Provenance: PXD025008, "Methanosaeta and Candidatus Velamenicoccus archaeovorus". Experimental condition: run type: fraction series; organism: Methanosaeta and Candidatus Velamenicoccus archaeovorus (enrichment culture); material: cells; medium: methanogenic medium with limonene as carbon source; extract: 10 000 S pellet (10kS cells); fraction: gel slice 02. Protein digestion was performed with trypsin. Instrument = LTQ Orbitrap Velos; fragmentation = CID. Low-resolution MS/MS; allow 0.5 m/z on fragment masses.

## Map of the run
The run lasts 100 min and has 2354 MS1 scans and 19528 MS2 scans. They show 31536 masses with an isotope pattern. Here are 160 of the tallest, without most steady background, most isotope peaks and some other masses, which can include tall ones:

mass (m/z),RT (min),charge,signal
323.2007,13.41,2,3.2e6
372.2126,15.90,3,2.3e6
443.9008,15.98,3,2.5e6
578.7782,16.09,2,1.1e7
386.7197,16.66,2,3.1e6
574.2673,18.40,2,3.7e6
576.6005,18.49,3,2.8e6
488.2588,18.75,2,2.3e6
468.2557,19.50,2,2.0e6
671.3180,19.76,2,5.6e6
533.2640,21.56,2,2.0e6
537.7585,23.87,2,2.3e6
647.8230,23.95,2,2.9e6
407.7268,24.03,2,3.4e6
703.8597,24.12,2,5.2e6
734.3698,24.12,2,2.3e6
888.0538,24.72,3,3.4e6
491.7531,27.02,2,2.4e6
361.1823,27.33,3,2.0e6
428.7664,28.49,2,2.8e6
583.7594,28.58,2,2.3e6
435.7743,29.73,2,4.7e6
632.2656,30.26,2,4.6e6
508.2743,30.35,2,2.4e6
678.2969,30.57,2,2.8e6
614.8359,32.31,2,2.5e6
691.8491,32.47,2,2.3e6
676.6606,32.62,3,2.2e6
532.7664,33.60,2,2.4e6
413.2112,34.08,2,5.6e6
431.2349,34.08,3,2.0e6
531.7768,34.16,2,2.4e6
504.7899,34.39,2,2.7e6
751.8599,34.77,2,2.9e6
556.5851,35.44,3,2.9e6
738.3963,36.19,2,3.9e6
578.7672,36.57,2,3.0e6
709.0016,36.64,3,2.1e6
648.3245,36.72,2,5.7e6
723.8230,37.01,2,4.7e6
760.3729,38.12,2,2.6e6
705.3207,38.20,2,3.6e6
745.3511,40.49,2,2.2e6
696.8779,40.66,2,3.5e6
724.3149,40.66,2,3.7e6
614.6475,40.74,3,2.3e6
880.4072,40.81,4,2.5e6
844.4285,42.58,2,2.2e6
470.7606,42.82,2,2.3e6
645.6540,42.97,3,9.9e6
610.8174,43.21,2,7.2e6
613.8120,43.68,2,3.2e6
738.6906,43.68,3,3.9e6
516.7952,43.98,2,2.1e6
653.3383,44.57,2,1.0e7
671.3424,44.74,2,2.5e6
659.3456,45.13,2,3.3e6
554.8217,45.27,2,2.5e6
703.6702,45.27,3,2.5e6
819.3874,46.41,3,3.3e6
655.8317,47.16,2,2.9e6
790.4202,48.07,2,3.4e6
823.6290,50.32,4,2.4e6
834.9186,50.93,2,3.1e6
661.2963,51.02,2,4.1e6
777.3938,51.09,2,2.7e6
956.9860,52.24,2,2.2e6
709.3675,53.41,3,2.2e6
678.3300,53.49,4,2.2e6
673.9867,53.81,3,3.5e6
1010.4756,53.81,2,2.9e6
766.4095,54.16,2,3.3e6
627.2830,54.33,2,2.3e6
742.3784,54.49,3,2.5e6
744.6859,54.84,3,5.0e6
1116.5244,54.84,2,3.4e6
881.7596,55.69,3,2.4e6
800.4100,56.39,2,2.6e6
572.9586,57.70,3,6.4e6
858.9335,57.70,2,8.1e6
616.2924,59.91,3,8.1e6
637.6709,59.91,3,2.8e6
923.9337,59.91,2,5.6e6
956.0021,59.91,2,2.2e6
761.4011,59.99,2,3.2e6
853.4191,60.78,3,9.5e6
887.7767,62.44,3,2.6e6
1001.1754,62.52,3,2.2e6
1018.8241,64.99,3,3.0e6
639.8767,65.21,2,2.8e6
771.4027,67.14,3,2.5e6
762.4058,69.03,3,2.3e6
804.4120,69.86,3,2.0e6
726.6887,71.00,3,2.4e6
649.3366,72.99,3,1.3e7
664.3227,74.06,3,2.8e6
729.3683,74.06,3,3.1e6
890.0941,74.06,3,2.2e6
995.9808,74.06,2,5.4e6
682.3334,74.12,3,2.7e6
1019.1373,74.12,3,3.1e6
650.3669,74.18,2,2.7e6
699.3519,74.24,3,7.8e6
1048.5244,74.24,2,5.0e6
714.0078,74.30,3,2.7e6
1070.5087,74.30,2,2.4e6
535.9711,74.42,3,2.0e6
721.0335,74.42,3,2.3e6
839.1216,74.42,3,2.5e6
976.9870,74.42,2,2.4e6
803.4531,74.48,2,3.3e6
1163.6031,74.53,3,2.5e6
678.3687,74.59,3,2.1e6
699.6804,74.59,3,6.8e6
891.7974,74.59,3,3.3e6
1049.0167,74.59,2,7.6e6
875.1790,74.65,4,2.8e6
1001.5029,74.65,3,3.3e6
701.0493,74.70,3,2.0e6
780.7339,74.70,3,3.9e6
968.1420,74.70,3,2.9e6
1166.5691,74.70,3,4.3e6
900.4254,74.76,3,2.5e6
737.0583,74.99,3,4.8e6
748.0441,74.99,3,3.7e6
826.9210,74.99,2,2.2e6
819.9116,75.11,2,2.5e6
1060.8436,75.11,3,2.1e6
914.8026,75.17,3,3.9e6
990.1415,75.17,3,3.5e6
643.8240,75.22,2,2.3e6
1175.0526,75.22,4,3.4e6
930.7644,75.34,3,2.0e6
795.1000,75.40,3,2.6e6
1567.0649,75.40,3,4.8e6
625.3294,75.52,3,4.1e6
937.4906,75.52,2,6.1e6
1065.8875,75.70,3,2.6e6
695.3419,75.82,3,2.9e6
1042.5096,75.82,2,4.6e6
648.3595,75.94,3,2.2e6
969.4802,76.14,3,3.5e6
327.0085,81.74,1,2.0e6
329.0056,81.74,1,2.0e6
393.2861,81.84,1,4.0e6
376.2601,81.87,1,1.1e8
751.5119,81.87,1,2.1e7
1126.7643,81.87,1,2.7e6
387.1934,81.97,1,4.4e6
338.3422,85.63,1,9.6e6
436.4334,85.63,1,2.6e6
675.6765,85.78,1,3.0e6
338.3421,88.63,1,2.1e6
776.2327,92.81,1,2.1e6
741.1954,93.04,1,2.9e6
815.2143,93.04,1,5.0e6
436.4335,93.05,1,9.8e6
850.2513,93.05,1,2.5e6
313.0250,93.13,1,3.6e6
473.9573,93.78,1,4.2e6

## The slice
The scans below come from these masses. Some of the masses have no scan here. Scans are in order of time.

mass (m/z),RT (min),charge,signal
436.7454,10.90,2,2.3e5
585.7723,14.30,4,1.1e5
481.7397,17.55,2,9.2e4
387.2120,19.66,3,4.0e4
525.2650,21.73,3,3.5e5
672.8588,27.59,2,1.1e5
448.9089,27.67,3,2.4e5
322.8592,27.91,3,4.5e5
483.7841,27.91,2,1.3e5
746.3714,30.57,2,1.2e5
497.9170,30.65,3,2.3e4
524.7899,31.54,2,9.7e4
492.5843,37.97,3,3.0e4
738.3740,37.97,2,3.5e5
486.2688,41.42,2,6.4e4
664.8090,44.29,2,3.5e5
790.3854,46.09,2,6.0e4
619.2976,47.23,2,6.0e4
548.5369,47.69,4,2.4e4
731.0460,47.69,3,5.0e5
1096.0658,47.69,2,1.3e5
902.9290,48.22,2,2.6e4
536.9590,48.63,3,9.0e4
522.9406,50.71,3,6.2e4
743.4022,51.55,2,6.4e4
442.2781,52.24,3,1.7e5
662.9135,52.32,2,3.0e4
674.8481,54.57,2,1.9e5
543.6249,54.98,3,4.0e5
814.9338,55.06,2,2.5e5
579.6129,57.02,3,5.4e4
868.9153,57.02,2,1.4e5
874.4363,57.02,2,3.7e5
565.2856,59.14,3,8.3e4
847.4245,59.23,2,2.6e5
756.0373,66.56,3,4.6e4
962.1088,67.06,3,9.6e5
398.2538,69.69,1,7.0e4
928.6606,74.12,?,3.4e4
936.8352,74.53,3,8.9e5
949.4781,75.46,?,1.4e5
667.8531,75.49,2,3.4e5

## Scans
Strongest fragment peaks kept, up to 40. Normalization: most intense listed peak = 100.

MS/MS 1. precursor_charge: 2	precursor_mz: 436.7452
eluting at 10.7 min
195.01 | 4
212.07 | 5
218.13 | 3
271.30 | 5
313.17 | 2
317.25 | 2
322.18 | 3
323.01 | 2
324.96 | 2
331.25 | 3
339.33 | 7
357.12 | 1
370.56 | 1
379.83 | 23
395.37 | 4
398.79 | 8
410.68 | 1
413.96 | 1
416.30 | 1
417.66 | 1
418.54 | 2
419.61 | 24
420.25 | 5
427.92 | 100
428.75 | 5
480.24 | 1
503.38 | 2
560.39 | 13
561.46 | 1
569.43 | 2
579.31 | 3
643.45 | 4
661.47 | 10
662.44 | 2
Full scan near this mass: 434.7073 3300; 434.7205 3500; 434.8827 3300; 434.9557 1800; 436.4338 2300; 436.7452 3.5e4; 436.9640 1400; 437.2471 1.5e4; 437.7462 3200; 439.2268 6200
Ions assigned: -
Putative peptide: not identified

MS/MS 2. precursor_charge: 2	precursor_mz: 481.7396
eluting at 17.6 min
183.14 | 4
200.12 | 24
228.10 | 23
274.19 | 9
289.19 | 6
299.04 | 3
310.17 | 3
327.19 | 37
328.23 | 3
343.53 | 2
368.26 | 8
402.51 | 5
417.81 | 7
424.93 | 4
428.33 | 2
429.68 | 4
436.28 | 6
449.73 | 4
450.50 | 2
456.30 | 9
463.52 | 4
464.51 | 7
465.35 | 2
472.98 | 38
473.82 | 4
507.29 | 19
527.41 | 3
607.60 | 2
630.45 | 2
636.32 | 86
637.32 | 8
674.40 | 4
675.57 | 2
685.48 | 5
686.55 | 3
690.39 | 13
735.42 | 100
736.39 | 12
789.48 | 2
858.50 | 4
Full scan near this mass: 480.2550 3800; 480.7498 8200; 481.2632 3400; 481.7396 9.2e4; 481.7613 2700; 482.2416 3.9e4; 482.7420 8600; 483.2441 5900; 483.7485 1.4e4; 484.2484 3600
Ions assigned: [(289.19, "y3"), (436.28, "y4"), (507.29, "y5"), (636.32, "y6"), (735.42, "y7"), (368.26, "y7(2+)"), (424.93, "y8(2+)"), (228.10, "b2"), (327.19, "b3"), (456.30, "b4"), (527.41, "b5"), (674.40, "b6"), (310.17, "b3-17"), (200.12, "a2"), (428.33, "a4"), (472.98, "prec-18(2+)"), (637.32, "y6 M+1"), (675.57, "b6 M+1"), (736.39, "y7 M+1")]
Putative peptide: NLVEAM(ox)GGR
Confidence: 99%

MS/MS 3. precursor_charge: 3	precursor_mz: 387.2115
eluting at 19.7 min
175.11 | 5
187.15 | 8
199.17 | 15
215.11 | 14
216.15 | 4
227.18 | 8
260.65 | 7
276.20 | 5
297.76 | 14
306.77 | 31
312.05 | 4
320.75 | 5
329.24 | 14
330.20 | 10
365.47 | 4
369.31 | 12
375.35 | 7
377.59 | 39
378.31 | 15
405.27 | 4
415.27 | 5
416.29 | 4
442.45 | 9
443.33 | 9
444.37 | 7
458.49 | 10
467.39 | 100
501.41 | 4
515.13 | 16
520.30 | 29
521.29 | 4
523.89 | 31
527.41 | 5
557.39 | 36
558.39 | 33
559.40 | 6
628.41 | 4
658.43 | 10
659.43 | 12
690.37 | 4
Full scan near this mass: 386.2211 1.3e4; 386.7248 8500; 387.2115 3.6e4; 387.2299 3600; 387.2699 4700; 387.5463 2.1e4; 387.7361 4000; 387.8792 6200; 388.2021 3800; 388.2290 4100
Ions assigned: [(276.20, "y2"), (405.27, "y3"), (520.30, "y4"), (260.65, "y4(2+)"), (690.37, "y6"), (467.39, "y8(2+)"), (523.89, "y9(2+)"), (227.18, "b2"), (527.41, "b5"), (320.75, "b6(2+)"), (378.31, "b7(2+)"), (369.31, "b7-18(2+)"), (199.17, "a2"), (521.29, "y4 M+1")]
Putative peptide: LIKN(deam)GIDEEK
Confidence: 98%

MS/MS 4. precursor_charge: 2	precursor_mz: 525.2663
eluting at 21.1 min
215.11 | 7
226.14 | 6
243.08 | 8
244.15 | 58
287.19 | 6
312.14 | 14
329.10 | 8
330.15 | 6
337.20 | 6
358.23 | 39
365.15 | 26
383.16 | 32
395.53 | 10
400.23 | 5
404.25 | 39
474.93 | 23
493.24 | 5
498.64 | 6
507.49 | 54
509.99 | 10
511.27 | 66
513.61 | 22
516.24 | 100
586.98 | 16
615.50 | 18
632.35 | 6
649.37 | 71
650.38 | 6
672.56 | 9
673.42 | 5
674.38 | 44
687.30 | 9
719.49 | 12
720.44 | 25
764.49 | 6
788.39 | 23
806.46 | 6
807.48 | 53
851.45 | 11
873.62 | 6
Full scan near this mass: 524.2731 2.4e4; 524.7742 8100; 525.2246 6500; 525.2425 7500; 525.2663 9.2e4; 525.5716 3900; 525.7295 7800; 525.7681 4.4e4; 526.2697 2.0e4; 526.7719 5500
Ions assigned: [(244.15, "y2"), (358.23, "y3"), (649.37, "y5"), (720.44, "y6"), (807.48, "y7"), (404.25, "y7(2+)"), (243.08, "b2"), (330.15, "b3"), (806.46, "b7"), (632.35, "y5-17"), (312.14, "b3-18"), (383.16, "b4-18"), (511.27, "b5-18"), (674.38, "b6-18"), (788.39, "b7-18"), (215.11, "a2"), (516.24, "prec-18(2+)"), (650.38, "y5 M+1")]
Putative peptide: ELSAQYNPK
Confidence: 99%

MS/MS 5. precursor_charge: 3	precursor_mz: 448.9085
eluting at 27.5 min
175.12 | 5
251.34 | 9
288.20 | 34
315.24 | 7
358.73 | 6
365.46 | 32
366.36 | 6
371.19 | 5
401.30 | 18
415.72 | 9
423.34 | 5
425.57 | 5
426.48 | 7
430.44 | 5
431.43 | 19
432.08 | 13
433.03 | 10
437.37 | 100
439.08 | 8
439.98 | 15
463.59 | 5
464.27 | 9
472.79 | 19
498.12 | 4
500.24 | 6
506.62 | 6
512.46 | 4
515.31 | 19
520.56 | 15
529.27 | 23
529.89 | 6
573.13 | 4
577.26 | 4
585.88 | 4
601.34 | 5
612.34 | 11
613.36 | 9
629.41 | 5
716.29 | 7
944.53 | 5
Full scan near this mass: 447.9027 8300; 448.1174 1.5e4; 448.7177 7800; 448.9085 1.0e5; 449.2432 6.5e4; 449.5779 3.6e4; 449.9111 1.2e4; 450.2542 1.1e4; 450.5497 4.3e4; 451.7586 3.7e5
Ions assigned: [(175.12, "y1"), (288.20, "y2"), (401.30, "y3"), (515.31, "y4"), (629.41, "y5"), (315.24, "y5(2+)"), (423.34, "y7(2+)"), (371.19, "b3"), (500.24, "b4"), (601.34, "b5"), (716.29, "b6"), (358.73, "b6(2+)"), (415.72, "b7(2+)"), (944.53, "b8"), (472.79, "b8(2+)"), (529.27, "b9(2+)"), (585.88, "b10(2+)"), (612.34, "y5-17"), (520.56, "b9-18(2+) or b9-17(2+)")]
Putative peptide: KLEETDNNLLR
Confidence: 99%

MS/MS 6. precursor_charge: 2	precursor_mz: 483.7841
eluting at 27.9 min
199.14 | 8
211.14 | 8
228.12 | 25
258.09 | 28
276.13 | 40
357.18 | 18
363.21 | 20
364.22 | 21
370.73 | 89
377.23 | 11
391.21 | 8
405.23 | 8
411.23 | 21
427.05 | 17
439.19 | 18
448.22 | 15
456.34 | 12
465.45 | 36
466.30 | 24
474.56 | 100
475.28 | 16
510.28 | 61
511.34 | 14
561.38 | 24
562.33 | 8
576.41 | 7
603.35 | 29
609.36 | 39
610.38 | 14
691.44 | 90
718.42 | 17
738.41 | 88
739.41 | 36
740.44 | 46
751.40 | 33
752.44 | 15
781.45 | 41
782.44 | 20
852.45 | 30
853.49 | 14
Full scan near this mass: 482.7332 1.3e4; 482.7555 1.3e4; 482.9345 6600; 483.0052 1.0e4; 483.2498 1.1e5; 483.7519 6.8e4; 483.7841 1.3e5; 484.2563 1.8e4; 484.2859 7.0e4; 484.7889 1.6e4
Ions assigned: [(276.13, "y2"), (391.21, "y3"), (603.35, "y5"), (740.44, "y6"), (370.73, "y6(2+)"), (853.49, "y7"), (364.22, "b3"), (576.41, "b5"), (691.44, "b6"), (258.09, "y2-18"), (199.14, "a2"), (474.56, "prec-18(2+)")]
Putative peptide: LIHLVDEK
Confidence: 99%

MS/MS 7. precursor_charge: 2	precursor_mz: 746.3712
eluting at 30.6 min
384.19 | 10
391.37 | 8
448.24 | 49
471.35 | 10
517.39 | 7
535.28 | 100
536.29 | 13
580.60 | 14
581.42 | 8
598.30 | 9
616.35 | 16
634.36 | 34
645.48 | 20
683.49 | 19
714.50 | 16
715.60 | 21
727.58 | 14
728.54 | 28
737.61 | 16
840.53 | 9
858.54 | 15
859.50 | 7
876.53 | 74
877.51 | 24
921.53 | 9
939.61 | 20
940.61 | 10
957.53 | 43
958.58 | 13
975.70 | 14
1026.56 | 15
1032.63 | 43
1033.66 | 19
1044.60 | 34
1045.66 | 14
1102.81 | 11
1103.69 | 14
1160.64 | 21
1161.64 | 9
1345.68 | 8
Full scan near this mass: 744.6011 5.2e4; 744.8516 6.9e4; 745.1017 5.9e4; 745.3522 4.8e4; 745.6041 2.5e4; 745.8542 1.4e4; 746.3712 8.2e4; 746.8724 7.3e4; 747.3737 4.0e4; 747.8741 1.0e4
Ions assigned: [(391.37, "y3"), (448.24, "y4"), (535.28, "y5"), (634.36, "y6"), (876.53, "y8"), (975.70, "y9"), (1032.63, "y10"), (1160.64, "y11"), (645.48, "y12(2+)"), (616.35, "b6"), (858.54, "b8"), (957.53, "b9"), (1044.60, "b10"), (1345.68, "b13"), (598.30, "b6-18"), (840.53, "b8-18"), (939.61, "b9-18"), (1026.56, "b10-18"), (737.61, "prec-18(2+)"), (536.29, "y5 M+1"), (877.51, "y8 M+1"), (940.61, "b9-18 M+1"), (1033.66, "y10 M+1"), (1045.66, "b10 M+1"), (1161.64, "y11 M+1")]
Putative peptide: TTEQGVELVSGPM(ox)K
Confidence: 99%

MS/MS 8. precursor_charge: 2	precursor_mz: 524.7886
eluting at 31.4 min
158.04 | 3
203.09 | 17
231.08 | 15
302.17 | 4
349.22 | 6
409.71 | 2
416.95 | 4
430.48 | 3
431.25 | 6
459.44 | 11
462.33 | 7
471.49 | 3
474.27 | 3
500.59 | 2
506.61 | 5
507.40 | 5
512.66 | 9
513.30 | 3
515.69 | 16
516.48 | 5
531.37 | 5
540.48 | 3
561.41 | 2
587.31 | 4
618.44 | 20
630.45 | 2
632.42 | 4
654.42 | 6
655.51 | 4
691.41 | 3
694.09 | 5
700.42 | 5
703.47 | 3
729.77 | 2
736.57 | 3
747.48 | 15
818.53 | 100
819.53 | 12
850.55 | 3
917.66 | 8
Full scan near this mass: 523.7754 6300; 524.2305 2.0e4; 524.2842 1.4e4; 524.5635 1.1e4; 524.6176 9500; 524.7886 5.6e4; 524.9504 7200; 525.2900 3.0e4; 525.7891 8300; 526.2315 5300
Ions assigned: [(349.22, "y3"), (462.33, "y4"), (561.41, "y5"), (618.44, "y6"), (747.48, "y7"), (818.53, "y8"), (917.66, "y9"), (459.44, "y9(2+)"), (231.08, "b2"), (302.17, "b3"), (431.25, "b4"), (587.31, "b6"), (700.42, "b7"), (203.09, "a2"), (515.69, "prec-18(2+)"), (819.53, "y8 M+1")]
Putative peptide: MVAEGVLTTK
Confidence: 99%

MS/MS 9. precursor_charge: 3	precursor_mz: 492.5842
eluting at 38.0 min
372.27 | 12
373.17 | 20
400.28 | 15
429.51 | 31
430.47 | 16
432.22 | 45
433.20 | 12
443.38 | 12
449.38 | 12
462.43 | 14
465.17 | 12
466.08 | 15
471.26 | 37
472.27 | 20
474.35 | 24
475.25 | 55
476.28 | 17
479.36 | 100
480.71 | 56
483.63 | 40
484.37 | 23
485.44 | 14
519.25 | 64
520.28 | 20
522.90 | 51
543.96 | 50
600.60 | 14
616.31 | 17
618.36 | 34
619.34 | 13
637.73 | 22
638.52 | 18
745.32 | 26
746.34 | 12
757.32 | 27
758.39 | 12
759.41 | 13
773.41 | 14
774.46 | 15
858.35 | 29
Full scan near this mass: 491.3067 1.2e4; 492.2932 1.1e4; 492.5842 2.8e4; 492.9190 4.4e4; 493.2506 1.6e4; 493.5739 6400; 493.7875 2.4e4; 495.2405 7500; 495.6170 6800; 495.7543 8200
Compared with scan 7, the neutral mass is about 16.00 Da lighter. The peaks in common include that scan's b6 and b8. Moved by the same mass: scan 7's y4 to 432.22, y5 to 519.25, y6 to 618.36.
Ions assigned: [(432.22, "y4"), (519.25, "y5"), (618.36, "y6"), (480.71, "y9(2+)"), (616.31, "b6"), (745.32, "b7"), (373.17, "b7(2+)"), (858.35, "b8"), (429.51, "b8(2+)"), (479.36, "b9(2+)"), (522.90, "b10(2+)"), (433.20, "y4 M+1"), (520.28, "y5 M+1"), (619.34, "y6 M+1"), (746.34, "b7 M+1")]
Putative peptide: TTEQGVELVSGPMK
Confidence: 99%

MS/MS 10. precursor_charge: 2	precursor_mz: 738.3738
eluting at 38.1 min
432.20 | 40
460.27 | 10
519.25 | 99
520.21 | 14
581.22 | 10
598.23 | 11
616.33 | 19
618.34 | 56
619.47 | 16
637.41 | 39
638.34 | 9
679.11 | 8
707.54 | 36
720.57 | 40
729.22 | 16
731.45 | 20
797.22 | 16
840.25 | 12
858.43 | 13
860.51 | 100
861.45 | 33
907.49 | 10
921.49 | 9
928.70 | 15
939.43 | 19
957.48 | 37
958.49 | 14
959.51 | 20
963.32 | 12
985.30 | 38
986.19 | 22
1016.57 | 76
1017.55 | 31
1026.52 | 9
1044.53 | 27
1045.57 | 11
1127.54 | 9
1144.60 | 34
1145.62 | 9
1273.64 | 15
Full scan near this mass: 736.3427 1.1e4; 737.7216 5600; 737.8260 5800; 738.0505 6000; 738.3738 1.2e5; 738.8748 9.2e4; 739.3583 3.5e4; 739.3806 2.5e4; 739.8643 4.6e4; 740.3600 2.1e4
Same neutral mass as scan 9, in a different charge state and at about the same time. The peaks in common include scan 9's b6, b8, y4, y5 and y6.
Ions assigned: [(432.20, "y4"), (519.25, "y5"), (618.34, "y6"), (731.45, "y7"), (860.51, "y8"), (959.51, "y9"), (1016.57, "y10"), (1144.60, "y11"), (1273.64, "y12"), (637.41, "y12(2+)"), (460.27, "b4"), (616.33, "b6"), (858.43, "b8"), (957.48, "b9"), (1044.53, "b10"), (1127.54, "y11-17"), (598.23, "b6-18"), (939.43, "b9-18"), (1026.52, "b10-18"), (729.22, "prec-18(2+)"), (520.21, "y5 M+1"), (619.47, "y6 M+1"), (861.45, "y8 M+1"), (958.49, "b9 M+1"), (1017.55, "y10 M+1"), (1045.57, "b10 M+1"), (1145.62, "y11 M+1")]
Putative peptide: TTEQGVELVSGPMK
Confidence: 99%

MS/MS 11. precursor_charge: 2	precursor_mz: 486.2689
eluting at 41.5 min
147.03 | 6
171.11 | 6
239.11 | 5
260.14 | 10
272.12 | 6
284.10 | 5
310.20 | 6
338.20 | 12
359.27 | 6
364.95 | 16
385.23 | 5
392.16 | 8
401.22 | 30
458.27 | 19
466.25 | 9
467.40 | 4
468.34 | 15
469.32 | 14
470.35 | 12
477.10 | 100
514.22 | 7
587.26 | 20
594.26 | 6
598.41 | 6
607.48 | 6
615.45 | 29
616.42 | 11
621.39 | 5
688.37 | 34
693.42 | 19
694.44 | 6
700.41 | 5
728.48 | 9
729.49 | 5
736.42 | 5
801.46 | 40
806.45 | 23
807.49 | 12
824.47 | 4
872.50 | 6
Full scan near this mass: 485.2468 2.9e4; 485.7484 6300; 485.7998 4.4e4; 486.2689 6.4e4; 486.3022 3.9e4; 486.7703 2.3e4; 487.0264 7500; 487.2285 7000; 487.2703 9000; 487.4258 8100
Ions assigned: [(272.12, "y2"), (458.27, "y3"), (587.26, "y4"), (688.37, "y5"), (801.46, "y6"), (401.22, "y6(2+)"), (872.50, "y7"), (171.11, "b2"), (284.10, "b3"), (385.23, "b4"), (514.22, "b5"), (700.41, "b6"), (477.10, "prec-18(2+)")]
Putative peptide: VALTEWPR
Confidence: 99%

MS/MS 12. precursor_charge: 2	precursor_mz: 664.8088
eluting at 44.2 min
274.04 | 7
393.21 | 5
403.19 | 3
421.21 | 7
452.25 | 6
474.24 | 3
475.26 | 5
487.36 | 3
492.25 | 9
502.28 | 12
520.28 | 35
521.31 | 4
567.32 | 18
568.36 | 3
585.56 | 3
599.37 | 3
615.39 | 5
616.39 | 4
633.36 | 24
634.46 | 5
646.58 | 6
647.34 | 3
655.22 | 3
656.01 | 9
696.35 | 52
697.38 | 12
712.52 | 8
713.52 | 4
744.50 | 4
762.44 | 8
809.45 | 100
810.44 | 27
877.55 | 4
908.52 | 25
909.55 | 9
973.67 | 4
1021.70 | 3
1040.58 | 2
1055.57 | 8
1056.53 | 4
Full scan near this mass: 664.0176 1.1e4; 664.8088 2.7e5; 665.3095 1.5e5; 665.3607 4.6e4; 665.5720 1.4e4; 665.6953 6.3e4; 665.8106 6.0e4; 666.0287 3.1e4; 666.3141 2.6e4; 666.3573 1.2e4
Ions assigned: [(452.25, "y3"), (567.32, "y4"), (696.35, "y5"), (809.45, "y6"), (908.52, "y7"), (1055.57, "y8"), (274.04, "b3"), (421.21, "b4"), (520.28, "b5"), (633.36, "b6"), (762.44, "b7"), (877.55, "b8"), (1040.58, "b9"), (403.19, "b4-18"), (502.28, "b5-18"), (615.39, "b6-18"), (744.50, "b7-18"), (393.21, "a4"), (492.25, "a5"), (656.01, "prec-18(2+)"), (521.31, "b5 M+1"), (568.36, "y4 M+1"), (634.46, "b6 M+1"), (697.38, "y5 M+1"), (810.44, "y6 M+1"), (909.55, "y7 M+1"), (1056.53, "y8 M+1")]
Putative peptide: TGDFVIEDYNR
Confidence: 99%

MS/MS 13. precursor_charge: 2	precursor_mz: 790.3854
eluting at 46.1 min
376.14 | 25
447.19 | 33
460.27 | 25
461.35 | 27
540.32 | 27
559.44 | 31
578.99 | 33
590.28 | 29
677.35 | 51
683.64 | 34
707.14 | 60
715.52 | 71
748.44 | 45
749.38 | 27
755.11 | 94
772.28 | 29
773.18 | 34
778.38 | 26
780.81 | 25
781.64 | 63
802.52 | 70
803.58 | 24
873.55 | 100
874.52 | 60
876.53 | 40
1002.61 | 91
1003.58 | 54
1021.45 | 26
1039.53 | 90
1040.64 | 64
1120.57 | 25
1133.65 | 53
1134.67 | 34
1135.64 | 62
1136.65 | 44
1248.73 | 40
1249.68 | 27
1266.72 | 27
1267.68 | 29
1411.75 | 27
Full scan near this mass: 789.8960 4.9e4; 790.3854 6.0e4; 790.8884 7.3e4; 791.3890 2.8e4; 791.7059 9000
Ions assigned: [(460.27, "y4"), (559.44, "y5"), (715.52, "y7"), (802.52, "y8"), (873.55, "y9"), (1002.61, "y10"), (1133.65, "y11"), (1248.73, "y12"), (1411.75, "y13"), (755.11, "y14(2+)"), (447.19, "b4"), (778.38, "b7"), (1021.45, "b10"), (1120.57, "b11"), (781.64, "prec-18(2+)"), (803.58, "y8 M+1"), (874.52, "y9 M+1"), (1003.58, "y10 M+1"), (1134.67, "y11 M+1"), (1249.68, "y12 M+1")]
Putative peptide: APYDMEASGVVIEAK
Confidence: 99%

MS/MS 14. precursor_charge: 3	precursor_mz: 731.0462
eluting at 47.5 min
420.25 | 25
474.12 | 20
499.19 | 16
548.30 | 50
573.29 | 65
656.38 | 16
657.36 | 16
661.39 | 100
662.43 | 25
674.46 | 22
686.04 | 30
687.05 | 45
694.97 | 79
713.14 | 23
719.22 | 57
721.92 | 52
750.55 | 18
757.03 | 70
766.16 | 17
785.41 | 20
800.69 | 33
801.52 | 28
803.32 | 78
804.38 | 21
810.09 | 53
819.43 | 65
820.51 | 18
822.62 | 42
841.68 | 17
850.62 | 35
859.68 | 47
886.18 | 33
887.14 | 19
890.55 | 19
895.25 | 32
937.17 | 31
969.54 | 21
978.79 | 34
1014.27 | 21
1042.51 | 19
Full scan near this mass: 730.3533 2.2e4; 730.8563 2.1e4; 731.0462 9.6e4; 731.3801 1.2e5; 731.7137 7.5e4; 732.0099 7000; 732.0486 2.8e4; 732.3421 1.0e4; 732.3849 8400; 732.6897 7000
Ions assigned: [(420.25, "y4"), (548.30, "y5"), (661.39, "y6"), (819.43, "y8"), (890.55, "y9"), (694.97, "y15(2+)"), (810.09, "y17(2+)"), (859.68, "y18(2+)"), (895.25, "y19(2+)"), (474.12, "b5"), (573.29, "b6"), (674.46, "b7"), (803.32, "b8"), (1042.51, "b11"), (687.05, "b15(2+)"), (766.16, "b17(2+)"), (822.62, "b18(2+)"), (937.17, "b20(2+)"), (686.04, "y15-18(2+)"), (750.55, "y16-18(2+)"), (656.38, "b7-18"), (785.41, "b8-18"), (757.03, "b17-18(2+)"), (662.43, "y6 M+1"), (804.38, "b8 M+1"), (820.51, "y8 M+1")]
Putative peptide: LAAFAVTEPAAGSDASAIQTTAK
Confidence: 99%

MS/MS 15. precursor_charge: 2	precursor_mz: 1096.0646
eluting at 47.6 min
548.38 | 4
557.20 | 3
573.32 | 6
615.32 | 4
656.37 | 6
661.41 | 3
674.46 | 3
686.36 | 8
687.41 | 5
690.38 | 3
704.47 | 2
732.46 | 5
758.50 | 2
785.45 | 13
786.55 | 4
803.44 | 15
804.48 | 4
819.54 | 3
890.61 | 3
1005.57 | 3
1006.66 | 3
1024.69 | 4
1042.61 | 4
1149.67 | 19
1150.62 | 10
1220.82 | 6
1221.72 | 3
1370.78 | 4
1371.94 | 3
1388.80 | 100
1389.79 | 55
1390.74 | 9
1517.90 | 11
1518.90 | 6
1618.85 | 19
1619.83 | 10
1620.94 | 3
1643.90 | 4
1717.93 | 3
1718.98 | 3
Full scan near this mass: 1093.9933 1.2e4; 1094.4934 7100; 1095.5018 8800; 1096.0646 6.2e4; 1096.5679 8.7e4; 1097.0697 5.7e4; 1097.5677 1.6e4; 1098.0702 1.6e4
Same neutral mass as scan 14, in a different charge state and at about the same time. The peaks in common include that scan's b6, b7, b8, b11, y5, y6, y8 and y9.
Ions assigned: [(548.38, "y5"), (661.41, "y6"), (732.46, "y7"), (819.54, "y8"), (890.61, "y9"), (1005.57, "y10"), (1149.67, "y12"), (1220.82, "y13"), (1388.80, "y15"), (1517.90, "y16"), (1618.85, "y17"), (1717.93, "y18"), (573.32, "b6"), (674.46, "b7"), (803.44, "b8"), (1042.61, "b11"), (1643.90, "b18"), (1370.78, "y15-18"), (656.37, "b7-18"), (785.45, "b8-18"), (1024.69, "b11-18"), (786.55, "b8-18 M+1"), (804.48, "b8 M+1"), (1150.62, "y12 M+1"), (1221.72, "y13 M+1"), (1371.94, "y15-18 M+1"), (1389.79, "y15 M+1"), (1518.90, "y16 M+1"), (1619.83, "y17 M+1"), (1718.98, "y18 M+1")]
Putative peptide: LAAFAVTEPAAGSDASAIQTTAK
Confidence: 99%

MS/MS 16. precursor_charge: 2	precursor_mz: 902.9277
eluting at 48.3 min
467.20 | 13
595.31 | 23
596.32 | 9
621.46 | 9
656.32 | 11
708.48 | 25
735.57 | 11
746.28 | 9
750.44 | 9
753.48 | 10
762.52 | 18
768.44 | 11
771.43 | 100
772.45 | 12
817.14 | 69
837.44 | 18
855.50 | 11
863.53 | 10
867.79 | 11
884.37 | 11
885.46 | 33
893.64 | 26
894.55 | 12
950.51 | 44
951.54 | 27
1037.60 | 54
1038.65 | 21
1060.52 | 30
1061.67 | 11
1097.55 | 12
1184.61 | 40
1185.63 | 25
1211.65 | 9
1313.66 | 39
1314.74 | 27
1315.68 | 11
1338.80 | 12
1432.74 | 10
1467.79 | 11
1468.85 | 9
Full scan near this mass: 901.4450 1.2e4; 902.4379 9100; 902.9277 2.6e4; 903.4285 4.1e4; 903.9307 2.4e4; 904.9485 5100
Ions assigned: [(467.20, "y3"), (595.31, "y4"), (708.48, "y5"), (893.64, "y7"), (950.51, "y8"), (1037.60, "y9"), (1184.61, "y10"), (1313.66, "y11"), (735.57, "y13(2+)"), (817.14, "y14(2+)"), (621.46, "b6"), (768.44, "b7"), (855.50, "b8"), (1097.55, "b11"), (1338.80, "b13"), (1467.79, "b14"), (750.44, "b7-18"), (837.44, "b8-18"), (596.32, "y4 M+1"), (894.55, "y7 M+1"), (951.54, "y8 M+1"), (1038.65, "y9 M+1"), (1185.63, "y10 M+1"), (1314.74, "y11 M+1"), (1468.85, "b14 M+1")]
Putative peptide: TAYGVEFSGGQLQEYR
Confidence: 99%

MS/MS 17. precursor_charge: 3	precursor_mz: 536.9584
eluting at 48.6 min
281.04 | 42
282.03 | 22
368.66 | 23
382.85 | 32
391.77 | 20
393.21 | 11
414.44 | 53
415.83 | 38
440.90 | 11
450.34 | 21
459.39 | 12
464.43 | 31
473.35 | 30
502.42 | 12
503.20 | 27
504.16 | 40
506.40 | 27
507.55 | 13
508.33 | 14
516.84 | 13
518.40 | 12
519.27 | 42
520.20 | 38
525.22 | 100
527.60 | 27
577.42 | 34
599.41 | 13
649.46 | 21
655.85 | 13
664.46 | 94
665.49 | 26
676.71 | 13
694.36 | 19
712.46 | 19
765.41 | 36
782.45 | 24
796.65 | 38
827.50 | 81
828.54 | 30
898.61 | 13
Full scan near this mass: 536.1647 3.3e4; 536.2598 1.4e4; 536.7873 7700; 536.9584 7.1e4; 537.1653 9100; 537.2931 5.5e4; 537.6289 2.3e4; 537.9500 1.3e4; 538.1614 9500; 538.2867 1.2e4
Ions assigned: [(393.21, "y3"), (506.40, "y4"), (577.42, "y5"), (664.46, "y6"), (827.50, "y7"), (414.44, "y7(2+)"), (898.61, "y8"), (676.71, "y12(2+)"), (782.45, "b7"), (391.77, "b7(2+)"), (473.35, "b8(2+)"), (516.84, "b9(2+)"), (440.90, "y8-18(2+)"), (694.36, "b6-17"), (382.85, "b7-18(2+)"), (464.43, "b8-18(2+)"), (649.46, "b12-18(2+)"), (665.49, "y6 M+1"), (828.54, "y7 M+1")]
Putative peptide: QEKPDLAYSAIVFK
Confidence: 99%

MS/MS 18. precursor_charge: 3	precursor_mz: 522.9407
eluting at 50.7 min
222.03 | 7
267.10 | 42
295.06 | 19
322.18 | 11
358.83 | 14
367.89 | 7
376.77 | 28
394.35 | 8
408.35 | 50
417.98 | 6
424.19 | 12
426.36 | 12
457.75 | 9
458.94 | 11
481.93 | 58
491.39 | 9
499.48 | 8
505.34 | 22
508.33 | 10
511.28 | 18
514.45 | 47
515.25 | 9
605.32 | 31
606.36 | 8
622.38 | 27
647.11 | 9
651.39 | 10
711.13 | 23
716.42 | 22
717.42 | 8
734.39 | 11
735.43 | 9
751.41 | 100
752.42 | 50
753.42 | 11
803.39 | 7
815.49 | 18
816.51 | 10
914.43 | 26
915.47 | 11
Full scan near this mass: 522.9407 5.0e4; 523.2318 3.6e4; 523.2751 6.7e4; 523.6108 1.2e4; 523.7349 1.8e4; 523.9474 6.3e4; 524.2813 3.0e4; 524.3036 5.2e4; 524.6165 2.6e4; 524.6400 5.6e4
Ions assigned: [(605.32, "y5"), (376.77, "y6(2+)"), (426.36, "y7(2+)"), (499.48, "y12(3+)"), (424.19, "b4"), (716.42, "b6"), (358.83, "b6(2+)"), (815.49, "b7"), (408.35, "b7(2+)"), (481.93, "b8(2+)"), (647.11, "b11(2+)"), (711.13, "b12(2+)"), (734.39, "y6-18"), (367.89, "y6-18(2+)"), (417.98, "y7-17(2+)"), (606.36, "y5 M+1"), (717.42, "b6 M+1"), (816.51, "b7 M+1")]
Putative peptide: ARPVYEVFSGWQK
Confidence: 99%

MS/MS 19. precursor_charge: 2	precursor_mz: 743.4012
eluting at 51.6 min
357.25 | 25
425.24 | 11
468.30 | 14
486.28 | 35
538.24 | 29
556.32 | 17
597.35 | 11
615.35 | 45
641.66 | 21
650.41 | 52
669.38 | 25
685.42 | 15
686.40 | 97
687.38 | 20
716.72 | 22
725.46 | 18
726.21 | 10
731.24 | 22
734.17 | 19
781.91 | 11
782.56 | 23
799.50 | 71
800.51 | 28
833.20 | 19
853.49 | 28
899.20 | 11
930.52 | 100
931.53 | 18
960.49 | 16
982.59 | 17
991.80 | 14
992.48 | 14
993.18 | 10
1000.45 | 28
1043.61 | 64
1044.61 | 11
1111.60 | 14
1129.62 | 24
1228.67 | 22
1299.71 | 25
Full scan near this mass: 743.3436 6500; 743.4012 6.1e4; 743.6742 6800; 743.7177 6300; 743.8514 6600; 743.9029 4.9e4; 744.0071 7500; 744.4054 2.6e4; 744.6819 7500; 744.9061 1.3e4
Ions assigned: [(357.25, "y3"), (486.28, "y4"), (615.35, "y5"), (686.40, "y6"), (799.50, "y7"), (930.52, "y8"), (1043.61, "y9"), (1228.67, "y11"), (1299.71, "y12"), (650.41, "y12(2+)"), (556.32, "b6"), (687.38, "b7"), (1000.45, "b10"), (1129.62, "b11"), (468.30, "y4-18"), (597.35, "y5-18"), (425.24, "b5-18"), (538.24, "b6-18"), (853.49, "b9-18"), (982.59, "b10-18"), (1111.60, "b11-18"), (669.38, "b7-18 or y6-17"), (931.53, "y8 M+1"), (1044.61, "y9 M+1")]
Putative peptide: SVAGQLMIAEEPLK
Confidence: 99%

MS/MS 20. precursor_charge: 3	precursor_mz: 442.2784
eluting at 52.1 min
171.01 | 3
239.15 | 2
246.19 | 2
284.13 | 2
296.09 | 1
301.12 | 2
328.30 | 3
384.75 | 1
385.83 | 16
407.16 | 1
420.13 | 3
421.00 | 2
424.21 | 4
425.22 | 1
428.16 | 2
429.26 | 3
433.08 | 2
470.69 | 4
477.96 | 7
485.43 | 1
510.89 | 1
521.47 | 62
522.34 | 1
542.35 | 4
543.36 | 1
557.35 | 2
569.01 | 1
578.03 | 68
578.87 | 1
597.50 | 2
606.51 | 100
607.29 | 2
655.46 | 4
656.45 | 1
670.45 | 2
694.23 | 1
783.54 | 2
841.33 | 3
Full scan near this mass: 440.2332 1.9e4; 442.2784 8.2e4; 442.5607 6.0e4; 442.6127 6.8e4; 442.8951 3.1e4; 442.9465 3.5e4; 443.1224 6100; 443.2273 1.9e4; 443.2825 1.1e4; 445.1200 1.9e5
Ions assigned: [(301.12, "y3"), (429.26, "y4"), (542.35, "y5"), (655.46, "y6"), (328.30, "y6(2+)"), (420.13, "y8(2+)"), (477.96, "y9(2+)"), (521.47, "y10(2+)"), (578.03, "y11(2+)"), (385.83, "y11(3+)"), (606.51, "y12(2+)"), (171.01, "b2"), (670.45, "b7"), (597.50, "y12-18(2+)"), (543.36, "y5 M+1"), (656.45, "y6 M+1")]
Putative peptide: LGISDAILLKPGK
Confidence: 99%

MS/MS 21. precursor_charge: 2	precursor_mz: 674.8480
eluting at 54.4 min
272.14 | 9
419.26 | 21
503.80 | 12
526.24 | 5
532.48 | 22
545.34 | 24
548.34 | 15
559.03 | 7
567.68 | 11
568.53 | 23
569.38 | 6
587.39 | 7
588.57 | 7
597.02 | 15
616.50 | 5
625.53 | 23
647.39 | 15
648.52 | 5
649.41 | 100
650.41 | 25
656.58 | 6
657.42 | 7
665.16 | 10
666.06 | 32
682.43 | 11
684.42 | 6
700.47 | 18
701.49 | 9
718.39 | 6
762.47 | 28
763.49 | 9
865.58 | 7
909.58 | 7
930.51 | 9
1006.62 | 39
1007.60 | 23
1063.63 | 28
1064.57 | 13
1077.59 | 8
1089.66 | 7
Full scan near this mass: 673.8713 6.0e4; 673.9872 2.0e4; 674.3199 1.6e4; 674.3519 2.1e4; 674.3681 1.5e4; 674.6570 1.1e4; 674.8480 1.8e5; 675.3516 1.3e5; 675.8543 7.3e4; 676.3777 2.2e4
Ions assigned: [(272.14, "y2"), (419.26, "y3"), (548.34, "y4"), (649.41, "y5"), (762.47, "y6"), (909.58, "y7"), (1006.62, "y8"), (503.80, "y8(2+)"), (1063.63, "y9"), (532.48, "y9(2+)"), (597.02, "y10(2+)"), (625.53, "y11(2+)"), (587.39, "b6"), (700.47, "b7"), (930.51, "b9"), (1077.59, "b10"), (616.50, "y11-18(2+)"), (682.43, "b7-18"), (666.06, "prec-18(2+)"), (650.41, "y5 M+1"), (701.49, "b7 M+1"), (763.49, "y6 M+1"), (1007.60, "y8 M+1"), (1064.57, "y9 M+1")]
Putative peptide: VGEGPFITEFPR
Confidence: 99%

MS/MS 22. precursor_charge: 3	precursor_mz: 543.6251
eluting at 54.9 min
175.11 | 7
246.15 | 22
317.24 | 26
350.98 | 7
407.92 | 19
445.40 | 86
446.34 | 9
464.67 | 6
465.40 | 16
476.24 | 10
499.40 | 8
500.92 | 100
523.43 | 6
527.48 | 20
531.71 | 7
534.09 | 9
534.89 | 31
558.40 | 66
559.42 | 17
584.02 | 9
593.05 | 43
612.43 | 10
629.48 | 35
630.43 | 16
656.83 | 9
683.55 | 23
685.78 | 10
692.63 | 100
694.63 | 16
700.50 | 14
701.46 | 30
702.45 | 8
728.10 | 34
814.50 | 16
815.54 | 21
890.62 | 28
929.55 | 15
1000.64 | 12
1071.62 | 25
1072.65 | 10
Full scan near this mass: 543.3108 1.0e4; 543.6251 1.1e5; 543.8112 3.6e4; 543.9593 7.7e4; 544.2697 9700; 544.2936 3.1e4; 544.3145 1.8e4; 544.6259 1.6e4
Ions assigned: [(175.11, "y1"), (246.15, "y2"), (317.24, "y3"), (445.40, "y4"), (558.40, "y5"), (629.48, "y6"), (700.50, "y7"), (350.98, "y7(2+)"), (815.54, "y8"), (464.67, "y9(2+)"), (694.63, "y14(2+)"), (701.46, "b7"), (814.50, "b8"), (407.92, "b8(2+)"), (929.55, "b9"), (1000.64, "b10"), (1071.62, "b11"), (593.05, "b12(2+)"), (656.83, "b13(2+)"), (692.63, "b14(2+)"), (728.10, "b15(2+)"), (584.02, "b12-18(2+)"), (612.43, "b6-18 or y6-17"), (446.34, "y4 M+1"), (702.45, "b7 M+1"), (1072.65, "b11 M+1")]
Putative peptide: LQTDTAALDAALQAAR
Confidence: 99%

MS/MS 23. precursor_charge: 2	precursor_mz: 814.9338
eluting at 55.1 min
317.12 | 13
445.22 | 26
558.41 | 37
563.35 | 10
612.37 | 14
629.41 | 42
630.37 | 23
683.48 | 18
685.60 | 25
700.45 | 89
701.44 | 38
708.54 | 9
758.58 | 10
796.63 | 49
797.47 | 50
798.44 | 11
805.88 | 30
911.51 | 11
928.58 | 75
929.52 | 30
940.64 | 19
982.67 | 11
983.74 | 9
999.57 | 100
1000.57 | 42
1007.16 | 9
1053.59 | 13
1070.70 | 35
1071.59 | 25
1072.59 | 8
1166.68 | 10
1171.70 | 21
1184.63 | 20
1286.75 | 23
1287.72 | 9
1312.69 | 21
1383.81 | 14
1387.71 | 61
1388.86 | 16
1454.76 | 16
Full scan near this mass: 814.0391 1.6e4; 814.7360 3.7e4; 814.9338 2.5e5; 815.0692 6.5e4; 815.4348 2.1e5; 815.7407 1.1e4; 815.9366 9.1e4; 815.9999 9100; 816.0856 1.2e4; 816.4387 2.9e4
The same neutral mass as scan 22, at another charge and at about the same time. Shared peaks include that scan's b9, b11, y3, y4, y5, y6 and y7.
Ions assigned: [(317.12, "y3"), (445.22, "y4"), (558.41, "y5"), (629.41, "y6"), (700.45, "y7"), (928.58, "y9"), (999.57, "y10"), (1070.70, "y11"), (1171.70, "y12"), (1286.75, "y13"), (1387.71, "y14"), (758.58, "y15(2+)"), (630.37, "b6"), (929.52, "b9"), (1071.59, "b11"), (1184.63, "b12"), (1312.69, "b13"), (1383.81, "b14"), (1454.76, "b15"), (685.60, "y14-18(2+)"), (1166.68, "b12-18"), (612.37, "b6-18 or y6-17"), (683.48, "y7-17 or b7-18"), (797.47, "b8-17 or y8-18"), (911.51, "b9-18 or y9-17"), (982.67, "y10-17 or b10-18"), (1053.59, "b11-18 or y11-17"), (805.88, "prec-18(2+)"), (1072.59, "b11 M+1"), (1287.72, "y13 M+1"), (1388.86, "y14 M+1")]
Putative peptide: LQTDTAALDAALQAAR
Confidence: 99%

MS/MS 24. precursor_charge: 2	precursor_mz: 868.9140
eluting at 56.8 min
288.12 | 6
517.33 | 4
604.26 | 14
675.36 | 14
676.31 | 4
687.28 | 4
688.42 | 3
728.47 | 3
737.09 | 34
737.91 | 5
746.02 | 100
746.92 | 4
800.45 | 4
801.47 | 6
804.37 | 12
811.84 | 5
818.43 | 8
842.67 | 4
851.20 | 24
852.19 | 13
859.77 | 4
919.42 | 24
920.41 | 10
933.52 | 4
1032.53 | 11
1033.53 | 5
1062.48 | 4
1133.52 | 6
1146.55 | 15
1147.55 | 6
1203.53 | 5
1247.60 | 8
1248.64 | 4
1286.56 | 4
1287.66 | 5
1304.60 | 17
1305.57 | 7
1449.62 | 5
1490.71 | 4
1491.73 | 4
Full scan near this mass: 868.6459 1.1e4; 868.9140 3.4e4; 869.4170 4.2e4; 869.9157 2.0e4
Ions assigned: [(288.12, "y2"), (517.33, "y4"), (604.26, "y5"), (675.36, "y6"), (804.37, "y7"), (919.42, "y8"), (1032.53, "y9"), (1146.55, "y10"), (1247.60, "y11"), (1304.60, "y12"), (1490.71, "y13"), (746.02, "y13(2+)"), (818.43, "b7"), (933.52, "b8"), (1062.48, "b9"), (1133.52, "b10"), (1449.62, "b13"), (1286.56, "y12-18"), (1287.66, "y12-17"), (737.09, "y13-18(2+)"), (687.28, "b6-18"), (800.45, "b7-18"), (801.47, "b7-17"), (1203.53, "b11-17"), (676.31, "y6 M+1"), (920.41, "y8 M+1"), (1033.53, "y9 M+1"), (1147.55, "y10 M+1"), (1248.64, "y11 M+1"), (1305.57, "y12 M+1"), (1491.73, "y13 M+1")]
Putative peptide: FVWGTNLDEASNDIR
Confidence: 99%

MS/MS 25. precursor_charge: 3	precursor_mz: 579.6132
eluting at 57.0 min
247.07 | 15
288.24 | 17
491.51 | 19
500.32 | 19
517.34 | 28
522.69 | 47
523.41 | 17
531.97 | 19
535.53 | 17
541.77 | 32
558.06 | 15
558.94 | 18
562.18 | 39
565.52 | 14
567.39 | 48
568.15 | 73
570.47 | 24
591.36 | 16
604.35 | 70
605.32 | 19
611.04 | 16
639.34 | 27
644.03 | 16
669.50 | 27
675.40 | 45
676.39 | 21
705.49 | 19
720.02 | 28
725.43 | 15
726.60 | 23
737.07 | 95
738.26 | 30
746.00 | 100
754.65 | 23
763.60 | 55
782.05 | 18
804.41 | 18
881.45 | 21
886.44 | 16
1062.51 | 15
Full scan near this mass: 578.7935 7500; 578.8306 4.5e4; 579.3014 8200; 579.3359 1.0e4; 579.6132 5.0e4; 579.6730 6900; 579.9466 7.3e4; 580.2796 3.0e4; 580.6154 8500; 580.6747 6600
Same neutral mass as scan 24, in a different charge state and at about the same time. The peaks in common include scan 24's b9, y2, y4, y5, y6, y7 and y13(2+).
Ions assigned: [(288.24, "y2"), (517.34, "y4"), (604.35, "y5"), (675.40, "y6"), (804.41, "y7"), (746.00, "y13(2+)"), (247.07, "b2"), (591.36, "b5"), (705.49, "b6"), (1062.51, "b9"), (531.97, "b9(2+)"), (567.39, "b10(2+)"), (611.04, "b11(2+)"), (725.43, "b13(2+)"), (782.05, "b14(2+)"), (500.32, "y4-17"), (644.03, "y12-18(2+)"), (737.07, "y13-18(2+)"), (522.69, "b9-18(2+)"), (605.32, "y5 M+1"), (676.39, "y6 M+1")]
Putative peptide: FVWGTNLDEASNDIR
Confidence: 99%

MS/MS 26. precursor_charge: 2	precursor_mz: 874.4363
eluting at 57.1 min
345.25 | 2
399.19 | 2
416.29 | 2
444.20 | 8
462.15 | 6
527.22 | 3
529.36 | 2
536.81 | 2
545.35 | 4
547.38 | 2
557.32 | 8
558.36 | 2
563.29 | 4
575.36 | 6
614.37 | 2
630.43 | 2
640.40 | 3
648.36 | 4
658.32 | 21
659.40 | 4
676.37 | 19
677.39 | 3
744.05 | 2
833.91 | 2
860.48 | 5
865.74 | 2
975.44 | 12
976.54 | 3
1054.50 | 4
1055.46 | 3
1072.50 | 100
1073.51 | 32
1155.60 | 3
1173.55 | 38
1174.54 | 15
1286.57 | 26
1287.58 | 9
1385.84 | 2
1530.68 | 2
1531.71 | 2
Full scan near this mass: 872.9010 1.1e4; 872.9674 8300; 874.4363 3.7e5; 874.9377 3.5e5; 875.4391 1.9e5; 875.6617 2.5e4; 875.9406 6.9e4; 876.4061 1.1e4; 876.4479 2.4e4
Ions assigned: -
Putative peptide: none found

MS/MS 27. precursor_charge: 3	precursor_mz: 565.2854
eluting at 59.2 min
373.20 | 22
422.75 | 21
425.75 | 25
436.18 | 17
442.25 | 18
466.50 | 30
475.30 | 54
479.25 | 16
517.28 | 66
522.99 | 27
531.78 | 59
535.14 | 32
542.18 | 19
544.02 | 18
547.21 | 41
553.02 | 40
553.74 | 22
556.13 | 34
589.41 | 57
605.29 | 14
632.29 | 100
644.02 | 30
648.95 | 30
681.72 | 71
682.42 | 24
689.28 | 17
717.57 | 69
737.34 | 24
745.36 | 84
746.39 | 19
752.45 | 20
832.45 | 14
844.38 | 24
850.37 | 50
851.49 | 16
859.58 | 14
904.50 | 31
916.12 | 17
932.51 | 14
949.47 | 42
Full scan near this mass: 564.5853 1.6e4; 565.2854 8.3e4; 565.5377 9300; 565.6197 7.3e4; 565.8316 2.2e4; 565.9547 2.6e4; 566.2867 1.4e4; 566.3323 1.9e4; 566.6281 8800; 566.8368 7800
Ions assigned: [(517.28, "y5"), (632.29, "y6"), (745.36, "y7"), (373.20, "y7(2+)"), (844.38, "y8"), (422.75, "y8(2+)"), (479.25, "y9(2+)"), (553.02, "y10(2+)"), (737.34, "b6"), (850.37, "b7"), (425.75, "b7(2+)"), (949.47, "b8"), (475.30, "b8(2+)"), (531.78, "b9(2+)"), (589.41, "b10(2+)"), (522.99, "b9-18(2+)"), (746.39, "y7 M+1"), (851.49, "b7 M+1")]
Putative peptide: QPYNSFLVLDPGDTK
Confidence: 90%

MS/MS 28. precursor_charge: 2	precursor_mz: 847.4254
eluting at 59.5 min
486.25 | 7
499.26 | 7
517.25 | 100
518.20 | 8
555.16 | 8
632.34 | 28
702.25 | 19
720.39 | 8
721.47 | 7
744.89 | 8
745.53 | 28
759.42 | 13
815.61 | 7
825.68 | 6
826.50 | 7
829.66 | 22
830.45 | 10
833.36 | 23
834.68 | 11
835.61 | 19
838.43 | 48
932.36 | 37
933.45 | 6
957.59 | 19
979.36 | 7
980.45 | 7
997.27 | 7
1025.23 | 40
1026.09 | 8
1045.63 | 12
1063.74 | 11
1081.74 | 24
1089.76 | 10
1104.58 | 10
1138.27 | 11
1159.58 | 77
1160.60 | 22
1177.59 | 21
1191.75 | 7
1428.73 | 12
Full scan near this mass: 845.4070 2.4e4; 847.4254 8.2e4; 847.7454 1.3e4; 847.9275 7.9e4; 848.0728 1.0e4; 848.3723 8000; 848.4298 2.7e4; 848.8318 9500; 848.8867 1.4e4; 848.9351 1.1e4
The same neutral mass as scan 27, at another charge and at about the same time. Shared peaks include scan 27's y5, y6 and y7.
Ions assigned: [(517.25, "y5"), (632.34, "y6"), (745.53, "y7"), (957.59, "y9"), (1104.58, "y10"), (1191.75, "y11"), (1177.59, "b10"), (499.26, "y5-18"), (826.50, "y8-18"), (486.25, "b4-17"), (720.39, "b6-17"), (833.36, "b7-17"), (1045.63, "b9-17"), (1159.58, "b10-18"), (1428.73, "b13-18"), (838.43, "prec-18(2+)"), (518.20, "y5 M+1")]
Putative peptide: QPYNSFLVLDPGDTK
Confidence: 90%

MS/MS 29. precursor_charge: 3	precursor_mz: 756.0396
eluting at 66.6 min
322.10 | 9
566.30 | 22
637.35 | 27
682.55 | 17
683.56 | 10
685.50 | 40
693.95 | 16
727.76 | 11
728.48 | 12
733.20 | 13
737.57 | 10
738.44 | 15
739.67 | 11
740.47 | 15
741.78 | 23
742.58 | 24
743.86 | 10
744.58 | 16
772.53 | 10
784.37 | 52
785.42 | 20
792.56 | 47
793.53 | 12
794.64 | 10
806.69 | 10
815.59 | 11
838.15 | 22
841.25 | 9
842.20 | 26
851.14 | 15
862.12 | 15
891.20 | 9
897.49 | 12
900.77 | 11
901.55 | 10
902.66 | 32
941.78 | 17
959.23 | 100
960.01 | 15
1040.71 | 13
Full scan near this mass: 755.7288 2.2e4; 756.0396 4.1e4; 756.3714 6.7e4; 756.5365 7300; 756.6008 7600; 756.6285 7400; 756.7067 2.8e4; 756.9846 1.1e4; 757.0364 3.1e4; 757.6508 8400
Ions assigned: [(566.30, "y4"), (637.35, "y5"), (784.37, "y6"), (897.49, "y7"), (838.15, "y14(2+)"), (902.66, "y15(2+)"), (959.23, "y16(2+)"), (1040.71, "y17(2+)"), (792.56, "b6"), (685.50, "b11(2+)"), (741.78, "b12(2+)"), (815.59, "b13(2+)"), (851.14, "b14(2+)"), (900.77, "b15(2+)"), (322.10, "a2"), (785.42, "y6 M+1"), (793.53, "b6 M+1")]
Putative peptide: WYLESINHNPDIFAVEYR
Confidence: 90%

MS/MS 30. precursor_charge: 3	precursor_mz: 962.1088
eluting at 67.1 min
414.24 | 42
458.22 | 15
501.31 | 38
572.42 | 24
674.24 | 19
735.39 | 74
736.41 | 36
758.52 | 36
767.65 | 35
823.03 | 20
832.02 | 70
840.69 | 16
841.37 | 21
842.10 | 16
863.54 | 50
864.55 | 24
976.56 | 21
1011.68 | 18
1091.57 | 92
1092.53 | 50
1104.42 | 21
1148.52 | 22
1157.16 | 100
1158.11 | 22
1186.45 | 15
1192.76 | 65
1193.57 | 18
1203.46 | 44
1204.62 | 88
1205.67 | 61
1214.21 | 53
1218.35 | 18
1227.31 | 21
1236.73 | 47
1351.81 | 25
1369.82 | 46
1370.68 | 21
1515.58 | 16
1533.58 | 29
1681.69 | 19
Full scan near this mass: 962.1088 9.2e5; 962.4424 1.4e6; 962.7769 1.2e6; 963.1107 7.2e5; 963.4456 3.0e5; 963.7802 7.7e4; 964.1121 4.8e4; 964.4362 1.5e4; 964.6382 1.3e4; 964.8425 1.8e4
Ions assigned: -
Putative peptide: no peptide assigned

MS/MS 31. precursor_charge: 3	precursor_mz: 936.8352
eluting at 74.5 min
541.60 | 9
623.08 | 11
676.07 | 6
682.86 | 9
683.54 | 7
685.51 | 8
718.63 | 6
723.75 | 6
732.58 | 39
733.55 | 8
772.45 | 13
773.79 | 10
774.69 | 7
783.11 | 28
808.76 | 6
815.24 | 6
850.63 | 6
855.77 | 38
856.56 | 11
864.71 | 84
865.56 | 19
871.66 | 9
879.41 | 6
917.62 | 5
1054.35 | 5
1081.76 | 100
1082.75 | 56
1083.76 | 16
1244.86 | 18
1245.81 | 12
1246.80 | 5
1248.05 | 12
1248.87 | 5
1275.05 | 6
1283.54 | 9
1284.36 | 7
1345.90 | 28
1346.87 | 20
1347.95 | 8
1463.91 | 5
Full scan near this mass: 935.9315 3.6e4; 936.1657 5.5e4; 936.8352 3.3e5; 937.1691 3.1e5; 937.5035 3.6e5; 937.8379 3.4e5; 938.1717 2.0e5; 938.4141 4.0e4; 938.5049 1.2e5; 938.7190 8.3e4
Ions assigned: [(685.51, "y7"), (772.45, "y8"), (871.66, "y9"), (1081.76, "y11"), (541.60, "y11(2+)"), (1244.86, "y12"), (623.08, "y12(2+)"), (1345.90, "y13"), (879.41, "b7"), (682.86, "b11(2+)"), (1463.91, "b12"), (732.58, "b12(2+)"), (783.11, "b13(2+)"), (864.71, "b14(2+)"), (1248.05, "b22(2+)"), (1283.54, "b23(2+)"), (855.77, "b14-18(2+)"), (1082.75, "y11 M+1"), (1245.81, "y12 M+1"), (1346.87, "y13 M+1")]
Putative peptide: WDRPPQVIEDQVTYPIVSSLLGAPK
Confidence: 90%

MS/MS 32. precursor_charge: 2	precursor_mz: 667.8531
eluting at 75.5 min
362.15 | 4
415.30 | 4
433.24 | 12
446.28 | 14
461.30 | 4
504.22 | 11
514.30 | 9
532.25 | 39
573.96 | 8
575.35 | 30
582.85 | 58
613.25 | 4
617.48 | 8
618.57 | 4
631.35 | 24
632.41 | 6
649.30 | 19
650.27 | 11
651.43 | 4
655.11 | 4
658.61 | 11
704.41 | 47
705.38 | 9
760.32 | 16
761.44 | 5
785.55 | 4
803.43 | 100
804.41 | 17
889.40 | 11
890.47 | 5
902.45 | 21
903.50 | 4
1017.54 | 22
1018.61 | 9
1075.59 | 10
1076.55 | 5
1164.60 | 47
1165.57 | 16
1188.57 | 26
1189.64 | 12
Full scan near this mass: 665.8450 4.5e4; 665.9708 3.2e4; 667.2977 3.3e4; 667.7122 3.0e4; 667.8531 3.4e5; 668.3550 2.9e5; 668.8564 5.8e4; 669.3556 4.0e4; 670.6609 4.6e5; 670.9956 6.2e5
Ions assigned: [(446.28, "y3"), (575.35, "y4"), (704.41, "y5"), (803.43, "y6"), (902.45, "y7"), (1017.54, "y8"), (1164.60, "y9"), (582.85, "y9(2+)"), (433.24, "b4"), (532.25, "b5"), (631.35, "b6"), (760.32, "b7"), (889.40, "b8"), (1075.59, "b9"), (1188.57, "b10"), (785.55, "y6-18"), (573.96, "y9-18(2+)"), (415.30, "b4-18"), (514.30, "b5-18"), (613.25, "b6-18"), (658.61, "prec-18(2+)"), (705.38, "y5 M+1"), (761.44, "b7 M+1"), (804.41, "y6 M+1"), (890.47, "b8 M+1"), (903.50, "y7 M+1"), (1018.61, "y8 M+1"), (1076.55, "b9 M+1"), (1165.57, "y9 M+1"), (1189.64, "b10 M+1")]
Putative peptide: AVFDVVEEWLK
Confidence: 99%

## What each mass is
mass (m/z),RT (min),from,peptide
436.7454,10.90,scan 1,unknown
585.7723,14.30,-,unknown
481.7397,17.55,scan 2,NLVEAM(ox)GGR
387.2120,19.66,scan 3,LIKN(deam)GIDEEK
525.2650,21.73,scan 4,ELSAQYNPK
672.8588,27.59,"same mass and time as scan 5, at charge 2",KLEETDNNLLR
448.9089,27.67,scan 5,KLEETDNNLLR
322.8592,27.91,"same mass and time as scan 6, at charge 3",LIHLVDEK
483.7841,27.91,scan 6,LIHLVDEK
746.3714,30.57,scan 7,TTEQGVELVSGPM(ox)K
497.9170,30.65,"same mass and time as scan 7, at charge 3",TTEQGVELVSGPM(ox)K
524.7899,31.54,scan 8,MVAEGVLTTK
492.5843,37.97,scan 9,TTEQGVELVSGPMK
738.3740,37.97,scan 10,TTEQGVELVSGPMK
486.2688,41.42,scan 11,VALTEWPR
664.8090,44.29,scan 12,TGDFVIEDYNR
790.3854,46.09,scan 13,APYDMEASGVVIEAK
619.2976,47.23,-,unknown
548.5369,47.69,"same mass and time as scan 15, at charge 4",LAAFAVTEPAAGSDASAIQTTAK
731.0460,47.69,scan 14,LAAFAVTEPAAGSDASAIQTTAK
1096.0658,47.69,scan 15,LAAFAVTEPAAGSDASAIQTTAK
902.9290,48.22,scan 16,TAYGVEFSGGQLQEYR
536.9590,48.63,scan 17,QEKPDLAYSAIVFK
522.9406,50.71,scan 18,ARPVYEVFSGWQK
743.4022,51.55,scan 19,SVAGQLMIAEEPLK
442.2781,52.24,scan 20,LGISDAILLKPGK
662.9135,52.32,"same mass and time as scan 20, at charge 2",LGISDAILLKPGK
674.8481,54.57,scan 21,VGEGPFITEFPR
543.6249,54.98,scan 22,LQTDTAALDAALQAAR
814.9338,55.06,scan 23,LQTDTAALDAALQAAR
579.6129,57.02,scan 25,FVWGTNLDEASNDIR
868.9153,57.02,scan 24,FVWGTNLDEASNDIR
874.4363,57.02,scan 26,unknown
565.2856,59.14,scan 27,QPYNSFLVLDPGDTK
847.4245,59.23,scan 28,QPYNSFLVLDPGDTK
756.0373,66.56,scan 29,WYLESINHNPDIFAVEYR
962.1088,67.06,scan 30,unknown
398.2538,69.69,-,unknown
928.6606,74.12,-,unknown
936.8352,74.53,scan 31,WDRPPQVIEDQVTYPIVSSLLGAPK
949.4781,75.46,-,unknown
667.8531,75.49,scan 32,AVFDVVEEWLK